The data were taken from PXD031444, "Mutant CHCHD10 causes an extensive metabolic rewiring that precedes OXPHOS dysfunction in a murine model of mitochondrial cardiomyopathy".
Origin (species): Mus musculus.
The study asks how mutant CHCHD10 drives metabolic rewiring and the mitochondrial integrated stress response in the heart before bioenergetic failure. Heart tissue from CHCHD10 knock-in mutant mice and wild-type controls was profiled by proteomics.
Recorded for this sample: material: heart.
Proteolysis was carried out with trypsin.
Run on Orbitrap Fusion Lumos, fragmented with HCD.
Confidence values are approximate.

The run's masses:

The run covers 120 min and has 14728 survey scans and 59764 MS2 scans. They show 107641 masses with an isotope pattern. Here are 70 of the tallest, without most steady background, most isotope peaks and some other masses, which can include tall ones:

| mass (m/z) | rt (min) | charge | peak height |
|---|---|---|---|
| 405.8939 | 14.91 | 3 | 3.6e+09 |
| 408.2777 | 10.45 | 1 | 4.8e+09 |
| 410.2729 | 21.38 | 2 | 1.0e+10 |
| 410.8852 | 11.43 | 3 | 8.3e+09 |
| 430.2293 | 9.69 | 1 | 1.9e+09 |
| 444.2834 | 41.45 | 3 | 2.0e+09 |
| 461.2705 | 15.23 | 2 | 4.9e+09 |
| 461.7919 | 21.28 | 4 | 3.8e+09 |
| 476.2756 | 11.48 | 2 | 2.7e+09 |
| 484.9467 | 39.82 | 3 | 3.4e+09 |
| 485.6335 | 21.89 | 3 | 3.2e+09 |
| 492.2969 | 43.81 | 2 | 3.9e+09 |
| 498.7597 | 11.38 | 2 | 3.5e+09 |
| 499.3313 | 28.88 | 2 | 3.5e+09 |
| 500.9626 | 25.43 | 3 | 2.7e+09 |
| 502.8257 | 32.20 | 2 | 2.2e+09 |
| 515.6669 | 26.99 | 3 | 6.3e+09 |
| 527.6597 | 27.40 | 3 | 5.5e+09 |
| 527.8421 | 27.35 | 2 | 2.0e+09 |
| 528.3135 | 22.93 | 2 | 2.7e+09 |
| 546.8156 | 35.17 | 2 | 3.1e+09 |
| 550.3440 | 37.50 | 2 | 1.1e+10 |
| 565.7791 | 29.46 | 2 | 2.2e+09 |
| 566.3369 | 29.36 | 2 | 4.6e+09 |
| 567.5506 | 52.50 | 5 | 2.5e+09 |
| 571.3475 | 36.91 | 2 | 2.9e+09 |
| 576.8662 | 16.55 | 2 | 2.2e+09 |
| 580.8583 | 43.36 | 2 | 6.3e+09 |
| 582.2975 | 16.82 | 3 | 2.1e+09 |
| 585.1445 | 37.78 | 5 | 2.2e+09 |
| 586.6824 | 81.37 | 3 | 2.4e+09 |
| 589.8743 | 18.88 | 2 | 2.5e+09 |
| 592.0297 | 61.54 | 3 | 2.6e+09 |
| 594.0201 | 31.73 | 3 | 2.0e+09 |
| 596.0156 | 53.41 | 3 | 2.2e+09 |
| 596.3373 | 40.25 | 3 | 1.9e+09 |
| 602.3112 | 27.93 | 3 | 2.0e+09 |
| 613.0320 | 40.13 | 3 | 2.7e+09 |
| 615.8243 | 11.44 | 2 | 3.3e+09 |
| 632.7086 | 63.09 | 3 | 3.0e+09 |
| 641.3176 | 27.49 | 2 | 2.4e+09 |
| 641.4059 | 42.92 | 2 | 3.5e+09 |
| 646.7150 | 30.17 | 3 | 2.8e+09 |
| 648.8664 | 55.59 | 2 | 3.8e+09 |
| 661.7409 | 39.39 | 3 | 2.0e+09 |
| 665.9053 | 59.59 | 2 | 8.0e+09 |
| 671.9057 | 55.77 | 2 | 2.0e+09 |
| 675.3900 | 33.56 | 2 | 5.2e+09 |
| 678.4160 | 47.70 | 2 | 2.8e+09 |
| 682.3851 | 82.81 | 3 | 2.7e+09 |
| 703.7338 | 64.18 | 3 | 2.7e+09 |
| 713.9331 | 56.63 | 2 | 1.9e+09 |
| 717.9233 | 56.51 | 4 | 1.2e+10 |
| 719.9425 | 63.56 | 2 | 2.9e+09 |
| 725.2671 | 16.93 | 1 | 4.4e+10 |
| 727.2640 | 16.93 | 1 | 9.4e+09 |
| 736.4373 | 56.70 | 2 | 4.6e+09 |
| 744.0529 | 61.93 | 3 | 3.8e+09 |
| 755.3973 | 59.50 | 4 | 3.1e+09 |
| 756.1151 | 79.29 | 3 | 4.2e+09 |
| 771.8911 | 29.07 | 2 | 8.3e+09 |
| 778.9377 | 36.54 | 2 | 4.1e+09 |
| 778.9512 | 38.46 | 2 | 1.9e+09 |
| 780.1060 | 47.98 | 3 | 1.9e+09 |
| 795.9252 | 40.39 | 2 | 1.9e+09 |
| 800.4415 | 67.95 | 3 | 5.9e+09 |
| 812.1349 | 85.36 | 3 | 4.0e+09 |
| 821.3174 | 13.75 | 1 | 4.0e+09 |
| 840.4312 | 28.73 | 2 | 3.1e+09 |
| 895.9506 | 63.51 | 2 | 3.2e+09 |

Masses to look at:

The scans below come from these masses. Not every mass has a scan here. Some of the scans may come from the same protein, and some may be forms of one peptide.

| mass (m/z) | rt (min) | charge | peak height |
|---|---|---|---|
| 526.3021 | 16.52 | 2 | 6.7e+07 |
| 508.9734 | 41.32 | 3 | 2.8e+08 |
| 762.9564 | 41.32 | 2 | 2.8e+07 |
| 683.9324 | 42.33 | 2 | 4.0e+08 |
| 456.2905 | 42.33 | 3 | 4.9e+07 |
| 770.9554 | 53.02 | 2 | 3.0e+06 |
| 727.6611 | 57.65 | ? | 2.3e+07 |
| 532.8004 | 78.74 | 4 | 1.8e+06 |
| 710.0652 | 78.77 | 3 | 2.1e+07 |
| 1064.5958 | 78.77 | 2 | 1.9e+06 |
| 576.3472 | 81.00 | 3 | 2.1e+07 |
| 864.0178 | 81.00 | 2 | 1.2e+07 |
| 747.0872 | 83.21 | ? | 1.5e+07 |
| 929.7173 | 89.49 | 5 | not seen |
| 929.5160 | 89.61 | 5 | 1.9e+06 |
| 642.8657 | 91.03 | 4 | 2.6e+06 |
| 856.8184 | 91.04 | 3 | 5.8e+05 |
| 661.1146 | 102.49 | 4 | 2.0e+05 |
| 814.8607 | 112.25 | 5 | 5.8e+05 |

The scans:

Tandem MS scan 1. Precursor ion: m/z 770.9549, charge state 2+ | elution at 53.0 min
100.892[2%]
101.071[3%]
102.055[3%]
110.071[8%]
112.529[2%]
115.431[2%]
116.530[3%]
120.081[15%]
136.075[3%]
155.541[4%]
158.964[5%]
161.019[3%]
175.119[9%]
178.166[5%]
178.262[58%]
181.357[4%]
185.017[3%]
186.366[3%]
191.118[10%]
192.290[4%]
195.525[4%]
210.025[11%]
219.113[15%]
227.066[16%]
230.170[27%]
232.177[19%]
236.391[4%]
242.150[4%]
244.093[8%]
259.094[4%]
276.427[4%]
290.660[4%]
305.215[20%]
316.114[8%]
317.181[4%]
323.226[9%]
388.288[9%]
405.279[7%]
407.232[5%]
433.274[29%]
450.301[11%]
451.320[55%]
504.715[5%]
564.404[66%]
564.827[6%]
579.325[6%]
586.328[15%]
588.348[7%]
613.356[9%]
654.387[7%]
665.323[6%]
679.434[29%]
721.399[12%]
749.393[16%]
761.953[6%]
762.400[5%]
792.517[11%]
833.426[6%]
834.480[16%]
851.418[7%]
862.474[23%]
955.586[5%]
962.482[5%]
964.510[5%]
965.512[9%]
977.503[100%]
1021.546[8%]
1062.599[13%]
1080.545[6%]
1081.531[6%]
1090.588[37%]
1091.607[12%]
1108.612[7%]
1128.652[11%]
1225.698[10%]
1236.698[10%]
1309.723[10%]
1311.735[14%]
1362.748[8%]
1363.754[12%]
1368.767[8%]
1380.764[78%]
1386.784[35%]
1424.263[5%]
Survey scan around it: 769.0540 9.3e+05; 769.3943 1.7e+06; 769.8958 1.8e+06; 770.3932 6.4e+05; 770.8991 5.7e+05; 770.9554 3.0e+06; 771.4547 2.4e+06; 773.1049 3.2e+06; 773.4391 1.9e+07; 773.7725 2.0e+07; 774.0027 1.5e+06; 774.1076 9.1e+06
Best candidate: (tmtpro)-QH(ox)YIDLK(tmtpro) 0.90
Protein: Nucleoside diphosphate kinase B (Nme2, Q01768)
Fragment ions: 977.503 (b5); 564.404 (y2); 451.320 (y1); 1090.588 (b6); 433.274 (b1); 679.434 (y3); 862.474 (b4); 305.215 (cleaved tag); 749.393 (b3); 834.480 (a4); 586.328 (b2); 1062.599 (a6); 1091.607 (y6-NH3); 721.399 (a3); 792.517 (y4); 110.071 (imm(H)); 405.279 (a1); 761.953 (precursor-H2O++); 955.586 (y5); 136.075 (imm(Y)); 101.071 (imm(Q))

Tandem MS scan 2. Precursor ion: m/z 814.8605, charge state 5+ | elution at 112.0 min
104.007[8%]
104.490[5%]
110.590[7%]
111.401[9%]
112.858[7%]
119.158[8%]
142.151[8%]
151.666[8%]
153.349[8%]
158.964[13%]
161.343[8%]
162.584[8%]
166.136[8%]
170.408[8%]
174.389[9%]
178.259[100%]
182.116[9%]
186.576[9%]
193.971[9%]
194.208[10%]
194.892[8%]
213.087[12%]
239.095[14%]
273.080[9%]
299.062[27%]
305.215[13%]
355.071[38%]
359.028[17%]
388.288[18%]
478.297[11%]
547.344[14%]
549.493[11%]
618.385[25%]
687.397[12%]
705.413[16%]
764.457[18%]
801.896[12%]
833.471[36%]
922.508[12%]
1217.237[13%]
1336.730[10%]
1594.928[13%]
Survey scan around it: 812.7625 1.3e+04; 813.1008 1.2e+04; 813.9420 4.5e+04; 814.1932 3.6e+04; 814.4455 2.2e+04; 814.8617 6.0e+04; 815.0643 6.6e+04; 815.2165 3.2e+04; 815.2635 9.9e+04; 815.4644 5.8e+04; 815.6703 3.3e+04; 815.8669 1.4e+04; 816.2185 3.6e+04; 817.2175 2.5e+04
Best candidate: (tmtpro)-ELASQPDVDGFLVGGASLK(tmtpro)PEFVDIINAK(tmtpro)Q 0.60
Protein: Triosephosphate isomerase (Tpi1, P17751), if the peptide is right
Fragment ions: 833.471 (b5); 618.385 (b3); 764.457 (y4); 705.413 (b4); 547.344 (b2); 305.215 (cleaved tag); 687.397 (b4-H2O)

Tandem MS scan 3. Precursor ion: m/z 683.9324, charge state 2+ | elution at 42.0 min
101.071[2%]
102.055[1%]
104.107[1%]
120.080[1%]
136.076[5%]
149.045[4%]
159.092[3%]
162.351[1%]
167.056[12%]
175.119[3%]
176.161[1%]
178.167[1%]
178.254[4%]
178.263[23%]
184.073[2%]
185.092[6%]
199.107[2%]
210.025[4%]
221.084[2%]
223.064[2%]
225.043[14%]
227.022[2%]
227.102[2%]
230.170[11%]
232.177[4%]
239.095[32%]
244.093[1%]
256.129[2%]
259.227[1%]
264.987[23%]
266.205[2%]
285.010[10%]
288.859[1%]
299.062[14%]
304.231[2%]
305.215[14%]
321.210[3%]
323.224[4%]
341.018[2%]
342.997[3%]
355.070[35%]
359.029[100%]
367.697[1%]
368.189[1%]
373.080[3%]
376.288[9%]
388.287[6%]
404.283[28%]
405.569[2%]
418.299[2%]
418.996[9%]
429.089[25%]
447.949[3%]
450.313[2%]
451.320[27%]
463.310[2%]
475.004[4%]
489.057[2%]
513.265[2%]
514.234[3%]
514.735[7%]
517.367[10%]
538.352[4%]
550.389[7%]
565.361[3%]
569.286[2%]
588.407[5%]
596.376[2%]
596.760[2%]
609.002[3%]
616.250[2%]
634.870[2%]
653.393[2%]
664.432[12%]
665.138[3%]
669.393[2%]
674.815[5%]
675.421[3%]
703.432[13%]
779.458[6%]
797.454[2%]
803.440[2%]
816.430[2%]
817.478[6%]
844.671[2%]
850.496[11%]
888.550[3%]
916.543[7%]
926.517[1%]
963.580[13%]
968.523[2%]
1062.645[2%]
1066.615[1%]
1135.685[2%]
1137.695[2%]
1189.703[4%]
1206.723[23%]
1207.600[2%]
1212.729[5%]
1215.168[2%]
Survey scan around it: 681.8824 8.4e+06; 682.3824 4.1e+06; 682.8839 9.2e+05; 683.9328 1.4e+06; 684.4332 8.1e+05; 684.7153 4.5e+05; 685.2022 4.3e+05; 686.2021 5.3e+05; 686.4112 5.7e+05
Best candidate: (tmtpro)-VIADNVK(tmtpro) 0.99
Protein: Triosephosphate isomerase (Tpi1, P17751)
Fragment ions: 404.283 (b1); 451.320 (y1); 305.215 (cleaved tag); 703.432 (b4); 963.580 (y6); 664.432 (y3); 850.496 (y5); 517.367 (b2); 376.288 (a1); 916.543 (b6); 550.389 (y2); 817.478 (b5); 779.458 (y4); 588.407 (b3); 675.421 (precursor-NH3++); 888.550 (a6)

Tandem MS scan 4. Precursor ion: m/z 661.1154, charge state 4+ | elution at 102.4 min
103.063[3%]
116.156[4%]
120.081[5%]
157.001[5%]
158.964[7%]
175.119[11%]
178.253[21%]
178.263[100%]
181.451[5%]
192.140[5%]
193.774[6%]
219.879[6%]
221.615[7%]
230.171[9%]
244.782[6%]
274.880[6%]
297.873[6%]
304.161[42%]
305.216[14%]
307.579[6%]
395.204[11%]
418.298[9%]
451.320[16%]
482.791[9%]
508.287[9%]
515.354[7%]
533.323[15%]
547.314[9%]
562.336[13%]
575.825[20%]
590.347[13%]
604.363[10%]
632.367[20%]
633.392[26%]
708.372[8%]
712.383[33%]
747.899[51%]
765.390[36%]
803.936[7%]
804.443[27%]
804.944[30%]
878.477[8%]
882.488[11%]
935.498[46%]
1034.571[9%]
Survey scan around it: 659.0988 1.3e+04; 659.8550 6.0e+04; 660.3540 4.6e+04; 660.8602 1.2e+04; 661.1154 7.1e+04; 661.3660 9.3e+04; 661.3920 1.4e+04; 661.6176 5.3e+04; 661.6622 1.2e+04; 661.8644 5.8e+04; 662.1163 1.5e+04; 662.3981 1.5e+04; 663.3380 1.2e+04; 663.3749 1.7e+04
Best candidate: VSHALAEGLGVIAC(cam)IGEK(tmtpro)LDER 0.99
Protein: Triosephosphate isomerase (Tpi1, P17751)
Fragment ions: 747.899 (y10++); 935.498 (b10); 304.161 (y2); 765.390 (b8); 712.383 (y9++); 804.944 (y11++ isotope); 804.443 (y11++); 575.825 (y7++); 632.367 (y8++); 305.216 (cleaved tag); 882.488 (y13++); 175.119 (y1); 395.204 (b4); 1034.571 (b11); 508.287 (b5); 482.791 (y5++); 547.314 (y6++); 878.477 (b9); 708.372 (b7)

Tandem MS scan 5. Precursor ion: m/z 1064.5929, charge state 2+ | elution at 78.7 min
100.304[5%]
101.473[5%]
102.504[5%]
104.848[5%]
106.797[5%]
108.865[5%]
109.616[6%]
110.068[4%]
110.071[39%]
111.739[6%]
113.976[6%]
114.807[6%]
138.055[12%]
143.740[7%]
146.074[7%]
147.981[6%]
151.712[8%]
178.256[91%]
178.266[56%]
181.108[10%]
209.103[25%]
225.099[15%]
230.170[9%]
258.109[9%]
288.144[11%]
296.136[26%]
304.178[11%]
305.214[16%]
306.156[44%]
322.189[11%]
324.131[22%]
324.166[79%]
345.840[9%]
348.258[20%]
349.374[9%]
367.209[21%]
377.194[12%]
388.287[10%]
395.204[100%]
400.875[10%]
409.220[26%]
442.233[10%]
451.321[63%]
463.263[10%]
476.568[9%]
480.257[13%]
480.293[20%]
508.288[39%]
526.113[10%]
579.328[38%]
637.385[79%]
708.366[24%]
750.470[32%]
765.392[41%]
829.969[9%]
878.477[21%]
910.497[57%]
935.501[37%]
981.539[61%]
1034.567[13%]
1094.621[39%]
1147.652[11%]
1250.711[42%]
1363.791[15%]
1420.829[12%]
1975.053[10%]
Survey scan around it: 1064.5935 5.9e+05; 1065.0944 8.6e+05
Compared with scan 4, this peptide measures about 513.26 Da lighter. Recurring here: that scan's b4, b5, b7, b8, b9, b10 and b11.
Best candidate: VSHALAEGLGVIAC(cam)IGEK(tmtpro) 0.99
Protein: Triosephosphate isomerase (Tpi1, P17751)
Fragment ions: 395.204 (b4); 324.166 (b3); 637.385 (y3); 451.321 (y1); 981.539 (y6); 910.497 (y5); 306.156 (b3-H2O); 1250.711 (y9); 765.392 (b8); 110.071 (imm(H)); 508.288 (b5); 1094.621 (y7); 579.328 (b6); 935.501 (b10); 750.470 (y4); 296.136 (internal SHA); 409.220 (internal SHAL); 209.103 (internal HA); 708.366 (b7); 878.477 (b9); 367.209 (a4); 480.293 (a5); 305.214 (cleaved tag); 225.099 (internal SH); 1363.791 (y10); 1034.567 (b11); 377.194 (b4-H2O); 1420.829 (y11); 1147.652 (b12); 322.189 (internal HAL); 181.108 (internal HA-CO); 258.109 (internal AEG)

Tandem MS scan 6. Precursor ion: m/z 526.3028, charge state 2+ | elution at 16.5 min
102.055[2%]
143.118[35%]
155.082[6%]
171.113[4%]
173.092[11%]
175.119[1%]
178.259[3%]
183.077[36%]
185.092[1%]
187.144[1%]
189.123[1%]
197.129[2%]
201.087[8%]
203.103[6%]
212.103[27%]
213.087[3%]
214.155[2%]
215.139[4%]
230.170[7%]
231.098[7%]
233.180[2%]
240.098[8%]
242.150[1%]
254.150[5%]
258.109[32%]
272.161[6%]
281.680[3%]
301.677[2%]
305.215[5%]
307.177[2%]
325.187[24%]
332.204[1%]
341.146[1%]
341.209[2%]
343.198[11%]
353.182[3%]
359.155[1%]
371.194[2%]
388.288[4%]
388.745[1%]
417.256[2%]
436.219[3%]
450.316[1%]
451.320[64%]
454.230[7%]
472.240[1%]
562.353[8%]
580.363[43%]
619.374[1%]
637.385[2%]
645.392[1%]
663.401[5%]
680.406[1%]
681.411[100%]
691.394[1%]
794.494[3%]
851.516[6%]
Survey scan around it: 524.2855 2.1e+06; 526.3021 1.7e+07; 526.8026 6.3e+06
Best candidate: EAGITEK(tmtpro) 0.98
Protein: Triosephosphate isomerase (Tpi1, P17751)
Fragment ions: 681.411 (y3); 451.320 (y1); 580.363 (y2); 183.077 (b2-H2O); 143.118 (internal GI-CO); 258.109 (b3); 173.092 (a2); 343.198 (a4); 562.353 (y2-H2O); 201.087 (b2); 240.098 (b3-H2O); 454.230 (b5-H2O); 231.098 (internal TE); 203.103 (internal TE-CO); 851.516 (y5); 272.161 (internal GIT); 305.215 (cleaved tag); 663.401 (y3-H2O); 254.150 (internal GIT-H2O); 171.113 (internal GI); 215.139 (internal IT); 794.494 (y4); 213.087 (internal TE-H2O); 353.182 (b4-H2O); 417.256 (y5-H2O++); 102.055 (a1); 371.194 (b4); 197.129 (internal IT-H2O); 187.144 (internal IT-CO); 388.745 (y4-H2O++); 472.240 (b5); 242.150 (internal AGI)

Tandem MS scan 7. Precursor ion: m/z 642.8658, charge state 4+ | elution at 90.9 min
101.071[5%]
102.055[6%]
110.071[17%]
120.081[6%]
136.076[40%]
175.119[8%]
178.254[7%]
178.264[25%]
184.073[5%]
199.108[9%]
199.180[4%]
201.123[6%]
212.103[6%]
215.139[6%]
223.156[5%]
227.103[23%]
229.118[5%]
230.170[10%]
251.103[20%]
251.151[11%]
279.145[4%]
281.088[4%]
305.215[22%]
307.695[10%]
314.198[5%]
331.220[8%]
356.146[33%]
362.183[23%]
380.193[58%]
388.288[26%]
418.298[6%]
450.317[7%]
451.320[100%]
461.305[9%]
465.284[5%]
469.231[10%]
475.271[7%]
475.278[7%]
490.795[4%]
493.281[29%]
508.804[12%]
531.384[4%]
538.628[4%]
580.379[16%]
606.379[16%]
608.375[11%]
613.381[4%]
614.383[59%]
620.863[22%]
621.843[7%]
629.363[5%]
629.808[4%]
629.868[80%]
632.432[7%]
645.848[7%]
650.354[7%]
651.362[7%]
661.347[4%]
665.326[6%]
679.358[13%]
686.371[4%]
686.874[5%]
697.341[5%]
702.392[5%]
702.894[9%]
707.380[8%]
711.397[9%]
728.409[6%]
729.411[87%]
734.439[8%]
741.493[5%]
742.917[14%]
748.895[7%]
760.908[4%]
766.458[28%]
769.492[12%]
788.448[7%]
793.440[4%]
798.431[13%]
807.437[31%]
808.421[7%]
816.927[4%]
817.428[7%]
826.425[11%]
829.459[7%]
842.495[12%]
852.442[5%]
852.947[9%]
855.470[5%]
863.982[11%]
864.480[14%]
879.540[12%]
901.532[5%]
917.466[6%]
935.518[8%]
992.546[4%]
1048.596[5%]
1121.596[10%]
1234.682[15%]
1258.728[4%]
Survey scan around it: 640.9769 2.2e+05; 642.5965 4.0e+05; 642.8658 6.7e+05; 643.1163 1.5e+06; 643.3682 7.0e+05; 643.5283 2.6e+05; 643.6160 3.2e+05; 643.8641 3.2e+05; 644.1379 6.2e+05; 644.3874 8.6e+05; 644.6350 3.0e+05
Best candidate: EIHLWFK(tmtpro)PEELIDYK(tmtpro) 0.99
Protein: Nucleoside diphosphate kinase B (Nme2, Q01768)
Fragment ions: 451.320 (y1); 729.411 (y3); 629.868 (b7++); 614.383 (y2); 380.193 (b3); 136.076 (imm(Y)); 356.146 (internal PEE); 807.437 (b10++); 493.281 (b4); 766.458 (internal WFK(tmtpro)); 227.103 (internal PE); 362.183 (b3-H2O); 305.215 (cleaved tag); 620.863 (b7-H2O++); 110.071 (imm(H)); 580.379 (internal FK(tmtpro)); 864.480 (b11++ isotope); 742.917 (b9++); 679.358 (b5); 798.431 (b10-H2O++); 879.540 (internal LWFK(tmtpro)); 842.495 (y4); 251.151 (internal IH); 863.982 (b11++); 826.425 (b6); 469.231 (internal PEEL); 307.695 (y2++); 199.108 (internal PE-CO); 711.397 (y3-H2O); 651.362 (a5); 808.421 (b6-H2O); 475.271 (b4-H2O); 788.448 (internal K(tmtpro)PEE); 102.055 (a1); 201.123 (internal ID-CO); 215.139 (a2); 120.081 (imm(F)); 229.118 (internal ID); 465.284 (a4); 697.341 (internal PEELID); 855.470 (b11-NH3++); 223.156 (internal IH-CO); 1258.728 (b7); 538.628 (b10+++); 661.347 (b5-H2O)

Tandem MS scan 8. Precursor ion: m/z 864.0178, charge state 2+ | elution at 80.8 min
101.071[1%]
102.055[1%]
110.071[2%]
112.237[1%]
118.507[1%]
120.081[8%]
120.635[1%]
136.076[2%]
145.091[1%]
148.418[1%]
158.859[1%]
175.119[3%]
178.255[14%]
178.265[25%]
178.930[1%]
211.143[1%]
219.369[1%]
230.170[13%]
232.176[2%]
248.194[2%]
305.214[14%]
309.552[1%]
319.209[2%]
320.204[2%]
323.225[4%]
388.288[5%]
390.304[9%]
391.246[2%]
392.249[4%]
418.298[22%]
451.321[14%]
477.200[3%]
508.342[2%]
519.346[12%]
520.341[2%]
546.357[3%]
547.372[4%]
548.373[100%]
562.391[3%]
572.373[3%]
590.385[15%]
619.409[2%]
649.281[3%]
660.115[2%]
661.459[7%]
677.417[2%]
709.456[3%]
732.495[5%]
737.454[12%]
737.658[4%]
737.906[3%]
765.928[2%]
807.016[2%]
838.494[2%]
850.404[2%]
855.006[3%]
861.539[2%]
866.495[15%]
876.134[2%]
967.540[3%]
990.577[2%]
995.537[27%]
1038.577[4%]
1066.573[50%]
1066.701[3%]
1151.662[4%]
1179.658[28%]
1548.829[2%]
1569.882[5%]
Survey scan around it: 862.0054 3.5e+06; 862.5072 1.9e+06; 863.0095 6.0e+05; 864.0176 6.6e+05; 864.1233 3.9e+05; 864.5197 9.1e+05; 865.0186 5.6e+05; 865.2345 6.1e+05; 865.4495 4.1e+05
Best candidate: (tmtpro)-LTAFEEAIPK(tmtpro) 0.99
Protein: Aspartyl aminopeptidase (Dnpep, Q9Z2W0)
Fragment ions: 548.373 (y2); 1066.573 (b7); 1179.658 (b8); 995.537 (b6); 418.298 (b1); 866.495 (b5); 590.385 (b3); 451.321 (y1); 305.214 (cleaved tag); 737.454 (b4); 519.346 (b2); 390.304 (a1); 120.081 (imm(F)); 661.459 (y3); 732.495 (y4); 1038.577 (a7); 1151.662 (a8); 572.373 (b3-H2O); 477.200 (internal AFEE); 855.006 (precursor-H2O++); 709.456 (a4); 967.540 (a6); 562.391 (a3); 861.539 (y5); 990.577 (y6); 211.143 (internal IP); 102.055 (imm(E))

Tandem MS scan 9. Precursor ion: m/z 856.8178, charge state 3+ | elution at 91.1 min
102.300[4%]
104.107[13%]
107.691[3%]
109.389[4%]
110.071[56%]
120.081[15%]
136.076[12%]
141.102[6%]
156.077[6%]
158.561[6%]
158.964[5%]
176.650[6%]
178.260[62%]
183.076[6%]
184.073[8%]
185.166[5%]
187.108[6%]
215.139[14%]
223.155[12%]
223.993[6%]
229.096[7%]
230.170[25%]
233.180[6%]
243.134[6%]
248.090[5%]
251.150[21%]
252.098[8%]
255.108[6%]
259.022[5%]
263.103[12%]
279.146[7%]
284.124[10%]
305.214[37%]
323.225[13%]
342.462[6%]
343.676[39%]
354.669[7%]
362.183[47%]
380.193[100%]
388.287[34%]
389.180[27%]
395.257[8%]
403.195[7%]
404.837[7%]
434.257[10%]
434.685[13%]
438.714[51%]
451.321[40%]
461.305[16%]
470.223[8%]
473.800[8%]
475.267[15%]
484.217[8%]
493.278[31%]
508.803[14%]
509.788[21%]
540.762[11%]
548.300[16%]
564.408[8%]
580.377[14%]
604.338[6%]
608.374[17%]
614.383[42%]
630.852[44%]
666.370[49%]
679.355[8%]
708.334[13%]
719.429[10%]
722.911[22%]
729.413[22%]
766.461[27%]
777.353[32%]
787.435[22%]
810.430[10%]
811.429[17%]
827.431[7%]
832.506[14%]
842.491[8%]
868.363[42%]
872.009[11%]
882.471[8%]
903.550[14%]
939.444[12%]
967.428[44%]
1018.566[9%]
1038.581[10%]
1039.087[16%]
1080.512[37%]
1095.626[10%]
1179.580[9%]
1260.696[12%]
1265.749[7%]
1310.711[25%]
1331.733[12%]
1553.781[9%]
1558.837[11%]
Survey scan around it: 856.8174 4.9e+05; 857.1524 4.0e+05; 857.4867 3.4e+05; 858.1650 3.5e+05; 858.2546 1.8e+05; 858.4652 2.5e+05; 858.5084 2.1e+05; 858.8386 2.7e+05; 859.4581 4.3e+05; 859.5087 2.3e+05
The same neutral mass as scan 7, at another charge and at about the same time. Recurring here: that scan's b3, b4, b5, y1, y2, y3 and y4.
Best candidate: EIHLWFK(tmtpro)PEELIDYK(tmtpro) 0.99
Protein: Nucleoside diphosphate kinase B (Nme2, Q01768)
Fragment ions: 380.193 (b3); 110.071 (imm(H)); 362.183 (b3-H2O); 614.383 (y2); 451.321 (y1); 305.214 (cleaved tag); 493.278 (b4); 766.461 (internal WFK(tmtpro)); 1310.711 (y8); 729.413 (y3); 1039.087 (y11++ isotope); 120.081 (imm(F)); 475.267 (b4-H2O); 215.139 (a2); 136.076 (imm(Y)); 872.009 (y9++); 1038.581 (y11++); 679.355 (b5); 842.491 (y4); 243.134 (b2)

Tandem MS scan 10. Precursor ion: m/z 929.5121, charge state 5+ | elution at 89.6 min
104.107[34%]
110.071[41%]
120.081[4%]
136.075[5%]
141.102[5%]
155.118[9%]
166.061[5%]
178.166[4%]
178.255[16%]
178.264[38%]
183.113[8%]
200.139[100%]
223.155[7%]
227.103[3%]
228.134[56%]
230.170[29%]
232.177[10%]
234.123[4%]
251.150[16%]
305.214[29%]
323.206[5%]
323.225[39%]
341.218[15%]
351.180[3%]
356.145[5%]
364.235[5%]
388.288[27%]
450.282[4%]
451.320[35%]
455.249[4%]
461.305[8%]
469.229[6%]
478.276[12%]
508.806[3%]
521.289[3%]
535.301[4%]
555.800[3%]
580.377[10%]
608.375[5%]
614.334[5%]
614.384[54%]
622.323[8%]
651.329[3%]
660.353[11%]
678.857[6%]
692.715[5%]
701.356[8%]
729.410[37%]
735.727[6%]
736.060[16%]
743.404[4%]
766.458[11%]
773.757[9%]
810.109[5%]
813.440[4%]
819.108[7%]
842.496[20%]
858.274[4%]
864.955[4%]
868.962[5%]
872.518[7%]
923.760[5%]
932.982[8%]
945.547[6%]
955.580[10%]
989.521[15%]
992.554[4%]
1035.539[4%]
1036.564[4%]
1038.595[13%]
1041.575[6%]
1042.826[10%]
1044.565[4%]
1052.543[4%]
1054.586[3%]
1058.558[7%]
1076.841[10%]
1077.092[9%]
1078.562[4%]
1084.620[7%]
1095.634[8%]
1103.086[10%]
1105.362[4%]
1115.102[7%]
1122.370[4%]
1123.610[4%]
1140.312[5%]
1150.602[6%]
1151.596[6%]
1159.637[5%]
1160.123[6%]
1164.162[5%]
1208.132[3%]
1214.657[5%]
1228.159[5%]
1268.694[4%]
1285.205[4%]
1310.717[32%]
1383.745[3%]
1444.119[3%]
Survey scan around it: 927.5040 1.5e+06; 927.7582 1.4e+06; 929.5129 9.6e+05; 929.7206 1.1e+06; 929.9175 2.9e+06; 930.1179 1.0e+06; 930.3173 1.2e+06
Against scan 7, this peptide measures about 2075.09 Da heavier. Shared peaks include scan 7's y1, y2, y3 and y4.
Best candidate: (tmtpro)-NIIHGSDSVESAEK(tmtpro)EIHLWFK(tmtpro)PEELIDYK(tmtpro) 0.90
Protein: Nucleoside diphosphate kinase B (Nme2, Q01768)
Fragment ions: 614.384 (y2); 110.071 (imm(H)); 729.410 (y3); 451.320 (y1); 1310.717 (y8); 305.214 (cleaved tag); 842.496 (y4); 1038.595 (y11++); 766.458 (internal WFK(tmtpro)); 1103.086 (b15++); 955.580 (y5); 819.108 (b17+++); 1084.620 (y6); 945.547 (y10++); 469.229 (internal PEEL); 678.857 (b10++); 735.727 (b15+++); 1041.575 (b7); 614.334 (b9++); 356.145 (internal PEE); 136.075 (imm(Y)); 692.715 (b14+++); 364.235 (internal IIH); 1228.159 (b17++); 1159.637 (b16++); 120.081 (imm(F)); 555.800 (b8-H2O++); 521.289 (b7++)

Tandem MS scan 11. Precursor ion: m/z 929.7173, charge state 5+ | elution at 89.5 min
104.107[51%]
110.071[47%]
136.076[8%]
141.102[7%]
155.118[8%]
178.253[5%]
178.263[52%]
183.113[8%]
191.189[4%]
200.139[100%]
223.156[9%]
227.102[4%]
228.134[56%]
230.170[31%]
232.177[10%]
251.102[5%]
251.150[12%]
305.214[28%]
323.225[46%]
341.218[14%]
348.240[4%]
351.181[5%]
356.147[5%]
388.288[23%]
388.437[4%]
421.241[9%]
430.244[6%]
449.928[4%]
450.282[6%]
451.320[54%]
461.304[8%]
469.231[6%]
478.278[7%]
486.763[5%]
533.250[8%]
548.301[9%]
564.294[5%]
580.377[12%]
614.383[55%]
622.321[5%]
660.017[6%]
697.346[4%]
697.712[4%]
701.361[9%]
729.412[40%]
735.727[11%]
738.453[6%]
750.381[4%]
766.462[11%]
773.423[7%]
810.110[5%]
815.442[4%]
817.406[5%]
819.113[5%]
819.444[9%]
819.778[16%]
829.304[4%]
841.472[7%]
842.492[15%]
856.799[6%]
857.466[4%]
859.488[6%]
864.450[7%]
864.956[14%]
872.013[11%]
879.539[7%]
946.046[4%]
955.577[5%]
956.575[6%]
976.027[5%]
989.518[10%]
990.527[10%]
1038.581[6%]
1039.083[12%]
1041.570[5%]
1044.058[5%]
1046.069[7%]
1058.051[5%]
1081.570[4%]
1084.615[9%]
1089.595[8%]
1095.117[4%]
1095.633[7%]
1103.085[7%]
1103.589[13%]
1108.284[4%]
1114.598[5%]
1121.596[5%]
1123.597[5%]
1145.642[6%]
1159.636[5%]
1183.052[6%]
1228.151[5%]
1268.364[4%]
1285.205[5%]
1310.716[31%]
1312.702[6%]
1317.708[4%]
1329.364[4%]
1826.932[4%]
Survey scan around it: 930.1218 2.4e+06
Best candidate: (tmtpro)-NIIHGSDSVESAEK(tmtpro)EIHLWFK(tmtpro)PEELIDYK(tmtpro) selected as M+1 0.98
Protein: Nucleoside diphosphate kinase B (Nme2, Q01768)
Fragment ions: 614.383 (y2); 451.320 (y1); 110.071 (imm(H)); 729.412 (y3); 1310.716 (y8); 305.214 (cleaved tag); 819.778 (b17+++ 2nd isotope); 842.492 (y4); 1103.589 (b15++ isotope); 1039.083 (b14++ isotope); 735.727 (b15+++); 872.013 (y9++); 766.462 (internal WFK(tmtpro)); 819.444 (b17+++ isotope); 1084.615 (y6); 136.076 (imm(Y)); 773.423 (b16+++); 1103.085 (b15++); 879.539 (internal LWFK(tmtpro)); 956.575 (y5 isotope); 1038.581 (b14++); 469.231 (internal PEEL); 856.799 (b18+++); 1041.570 (b7); 819.113 (b17+++); 1159.636 (b16++); 955.577 (y5); 356.147 (internal PEE); 1228.151 (b17++); 1095.117 (y12++)

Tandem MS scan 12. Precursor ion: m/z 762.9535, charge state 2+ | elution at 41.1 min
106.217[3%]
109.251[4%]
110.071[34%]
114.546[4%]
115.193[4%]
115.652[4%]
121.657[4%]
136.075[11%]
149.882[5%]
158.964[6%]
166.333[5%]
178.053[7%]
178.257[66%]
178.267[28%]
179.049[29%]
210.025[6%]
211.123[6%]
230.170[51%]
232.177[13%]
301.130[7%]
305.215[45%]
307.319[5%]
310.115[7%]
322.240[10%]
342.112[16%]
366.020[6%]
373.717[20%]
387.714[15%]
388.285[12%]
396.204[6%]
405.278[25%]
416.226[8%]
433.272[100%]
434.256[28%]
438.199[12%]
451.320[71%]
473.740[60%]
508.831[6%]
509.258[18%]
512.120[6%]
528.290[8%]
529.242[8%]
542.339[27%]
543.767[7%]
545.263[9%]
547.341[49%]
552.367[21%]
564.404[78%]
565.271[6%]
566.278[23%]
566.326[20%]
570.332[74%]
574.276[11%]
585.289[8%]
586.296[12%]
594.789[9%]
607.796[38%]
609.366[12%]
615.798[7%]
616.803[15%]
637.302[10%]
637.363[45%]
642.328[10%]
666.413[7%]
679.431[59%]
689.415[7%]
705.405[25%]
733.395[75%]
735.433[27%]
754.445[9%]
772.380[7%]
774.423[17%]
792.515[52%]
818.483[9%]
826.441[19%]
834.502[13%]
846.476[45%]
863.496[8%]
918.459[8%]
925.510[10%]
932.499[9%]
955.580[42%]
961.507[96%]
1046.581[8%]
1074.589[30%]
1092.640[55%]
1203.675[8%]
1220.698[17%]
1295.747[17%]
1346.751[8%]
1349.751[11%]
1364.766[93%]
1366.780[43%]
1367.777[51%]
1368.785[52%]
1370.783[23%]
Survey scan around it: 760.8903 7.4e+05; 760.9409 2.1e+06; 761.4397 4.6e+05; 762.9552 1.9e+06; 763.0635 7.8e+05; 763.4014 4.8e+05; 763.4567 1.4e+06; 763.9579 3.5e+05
Against scan 1, this peptide measures about 16.00 Da lighter. The peaks in common include that scan's b1, y1, y2, y3, y4 and y5. Moved by the same mass: scan 1's b2 to 570.332, b3 to 733.395, b4 to 846.476, b5 to 961.507, b6 to 1074.589.
Best candidate: (tmtpro)-QHYIDLK(tmtpro) 0.99
Protein: Nucleoside diphosphate kinase B (Nme2, Q01768)
Fragment ions: 433.272 (b1); 961.507 (b5); 564.404 (y2); 733.395 (b3); 570.332 (b2); 451.320 (y1); 679.431 (y3); 1092.640 (y6); 792.515 (y4); 846.476 (b4); 305.215 (cleaved tag); 955.580 (y5); 110.071 (imm(H)); 1074.589 (b6); 542.339 (a2); 405.278 (a1); 705.405 (a3); 136.075 (imm(Y)); 818.483 (a4); 754.445 (precursor-NH3++); 529.242 (internal HYID); 301.130 (internal HY)

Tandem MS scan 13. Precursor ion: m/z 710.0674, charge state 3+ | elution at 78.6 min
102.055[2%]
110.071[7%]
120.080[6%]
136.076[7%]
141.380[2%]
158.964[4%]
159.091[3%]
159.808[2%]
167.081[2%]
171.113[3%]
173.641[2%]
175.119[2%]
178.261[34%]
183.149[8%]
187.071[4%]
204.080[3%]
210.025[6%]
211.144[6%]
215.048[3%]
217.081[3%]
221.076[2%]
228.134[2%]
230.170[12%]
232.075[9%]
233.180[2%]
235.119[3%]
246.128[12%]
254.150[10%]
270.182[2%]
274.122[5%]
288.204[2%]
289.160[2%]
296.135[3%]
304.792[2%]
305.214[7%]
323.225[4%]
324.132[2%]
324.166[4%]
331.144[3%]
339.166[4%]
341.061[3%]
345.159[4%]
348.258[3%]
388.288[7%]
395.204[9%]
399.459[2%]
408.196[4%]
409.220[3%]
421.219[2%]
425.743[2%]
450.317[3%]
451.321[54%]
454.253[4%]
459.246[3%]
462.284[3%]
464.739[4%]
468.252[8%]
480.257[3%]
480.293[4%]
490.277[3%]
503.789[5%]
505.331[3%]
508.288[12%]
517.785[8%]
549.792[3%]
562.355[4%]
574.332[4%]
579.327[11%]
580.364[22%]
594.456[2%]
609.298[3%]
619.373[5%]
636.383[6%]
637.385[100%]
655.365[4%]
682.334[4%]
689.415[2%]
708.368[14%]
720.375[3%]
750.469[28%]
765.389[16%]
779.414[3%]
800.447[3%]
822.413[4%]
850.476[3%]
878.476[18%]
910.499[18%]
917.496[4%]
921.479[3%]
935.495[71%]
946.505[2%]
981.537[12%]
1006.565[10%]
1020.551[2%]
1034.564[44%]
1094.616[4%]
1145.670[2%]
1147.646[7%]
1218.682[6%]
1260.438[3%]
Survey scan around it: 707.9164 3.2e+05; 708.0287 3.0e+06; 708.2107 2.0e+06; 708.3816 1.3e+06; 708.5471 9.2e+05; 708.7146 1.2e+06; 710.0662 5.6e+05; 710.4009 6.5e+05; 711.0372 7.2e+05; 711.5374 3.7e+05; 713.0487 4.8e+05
The same neutral mass as scan 5, in a different charge state and at about the same time. The peaks in common include scan 5's b11, b12, y1, y3, y4, y5, y6 and y7.
Best candidate: VSHALAEGLGVIAC(cam)IGEK(tmtpro) 0.99
Protein: Triosephosphate isomerase (Tpi1, P17751)
Fragment ions: 637.385 (y3); 935.495 (b10); 451.321 (y1); 1034.564 (b11); 750.469 (y4); 580.364 (y2); 878.476 (b9); 910.499 (y5); 765.389 (b8); 708.368 (b7); 246.128 (internal C(cam)I-CO); 508.288 (b5); 981.537 (y6); 579.327 (b6); 1006.565 (a11); 232.075 (internal AC(cam)); 395.204 (b4); 468.252 (b10++); 517.785 (b11++); 305.214 (cleaved tag); 1147.646 (b12); 110.071 (imm(H)); 1218.682 (b13); 274.122 (internal C(cam)I); 619.373 (y3-H2O); 187.071 (internal EG); 574.332 (b12++); 324.166 (b3); 562.355 (y2-H2O); 345.159 (internal IAC(cam)); 480.293 (a5); 1094.616 (y7); 331.144 (internal C(cam)IG); 409.220 (internal SHAL); 850.476 (a9); 459.246 (b10-H2O++); 490.277 (b5-H2O); 171.113 (internal GL); 296.135 (internal SHA); 204.080 (internal AC(cam)-CO); 102.055 (imm(E)); 228.134 (internal GLG); 270.182 (internal LGV)

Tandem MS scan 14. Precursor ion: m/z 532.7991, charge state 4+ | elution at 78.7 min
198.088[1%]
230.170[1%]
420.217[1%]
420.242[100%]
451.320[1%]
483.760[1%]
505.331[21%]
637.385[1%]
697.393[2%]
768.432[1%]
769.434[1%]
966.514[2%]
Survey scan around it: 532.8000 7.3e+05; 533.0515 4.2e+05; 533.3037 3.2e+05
Best candidate: VSHALAEGLGVIAC(cam)IGEK(tmtpro) 0.60
Protein: Triosephosphate isomerase (Tpi1, P17751), if the peptide is right
Fragment ions: 637.385 (y3); 451.320 (y1)

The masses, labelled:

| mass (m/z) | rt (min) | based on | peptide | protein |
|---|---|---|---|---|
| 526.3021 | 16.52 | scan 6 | EAGITEK(tmtpro) | Tpi1 |
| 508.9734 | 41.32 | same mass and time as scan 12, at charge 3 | (tmtpro)-QHYIDLK(tmtpro) | Nme2 |
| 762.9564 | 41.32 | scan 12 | (tmtpro)-QHYIDLK(tmtpro) | Nme2 |
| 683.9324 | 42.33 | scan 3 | (tmtpro)-VIADNVK(tmtpro) | Tpi1 |
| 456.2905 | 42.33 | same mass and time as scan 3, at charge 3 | (tmtpro)-VIADNVK(tmtpro) | Tpi1 |
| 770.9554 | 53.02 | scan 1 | (tmtpro)-QH(ox)YIDLK(tmtpro) | Nme2 |
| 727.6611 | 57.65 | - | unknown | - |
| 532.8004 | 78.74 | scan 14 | VSHALAEGLGVIAC(cam)IGEK(tmtpro) (uncertain) | Tpi1, if the peptide is right |
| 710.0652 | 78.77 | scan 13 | VSHALAEGLGVIAC(cam)IGEK(tmtpro) | Tpi1 |
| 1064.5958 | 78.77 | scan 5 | VSHALAEGLGVIAC(cam)IGEK(tmtpro) | Tpi1 |
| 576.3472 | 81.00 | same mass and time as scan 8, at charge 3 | (tmtpro)-LTAFEEAIPK(tmtpro) | Dnpep |
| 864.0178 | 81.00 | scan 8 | (tmtpro)-LTAFEEAIPK(tmtpro) | Dnpep |
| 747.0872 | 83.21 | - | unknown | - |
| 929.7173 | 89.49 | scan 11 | (tmtpro)-NIIHGSDSVESAEK(tmtpro)EIHLWFK(tmtpro)PEELIDYK(tmtpro) selected as M+1 | Nme2 |
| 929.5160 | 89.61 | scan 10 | (tmtpro)-NIIHGSDSVESAEK(tmtpro)EIHLWFK(tmtpro)PEELIDYK(tmtpro) | Nme2 |
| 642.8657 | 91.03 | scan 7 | EIHLWFK(tmtpro)PEELIDYK(tmtpro) | Nme2 |
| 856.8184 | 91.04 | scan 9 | EIHLWFK(tmtpro)PEELIDYK(tmtpro) | Nme2 |
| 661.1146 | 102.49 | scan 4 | VSHALAEGLGVIAC(cam)IGEK(tmtpro)LDER | Tpi1 |
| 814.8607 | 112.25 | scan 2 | (tmtpro)-ELASQPDVDGFLVGGASLK(tmtpro)PEFVDIINAK(tmtpro)Q (uncertain) | Tpi1, if the peptide is right |

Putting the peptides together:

- Scans 1, 7, 9, 10, 11 and 12: 3 peptides of Nucleoside diphosphate kinase B (Nme2, Q01768). These scans cover residues 50-56 and 115-143 of its 152 residues.
- Scans 3, 4, 5, 6 and 13: 4 peptides of Triosephosphate isomerase (Tpi1, P17751). These scans cover residues 114-142 and 150-156 of its 249 residues. Scans 2 and 14 may belong here too.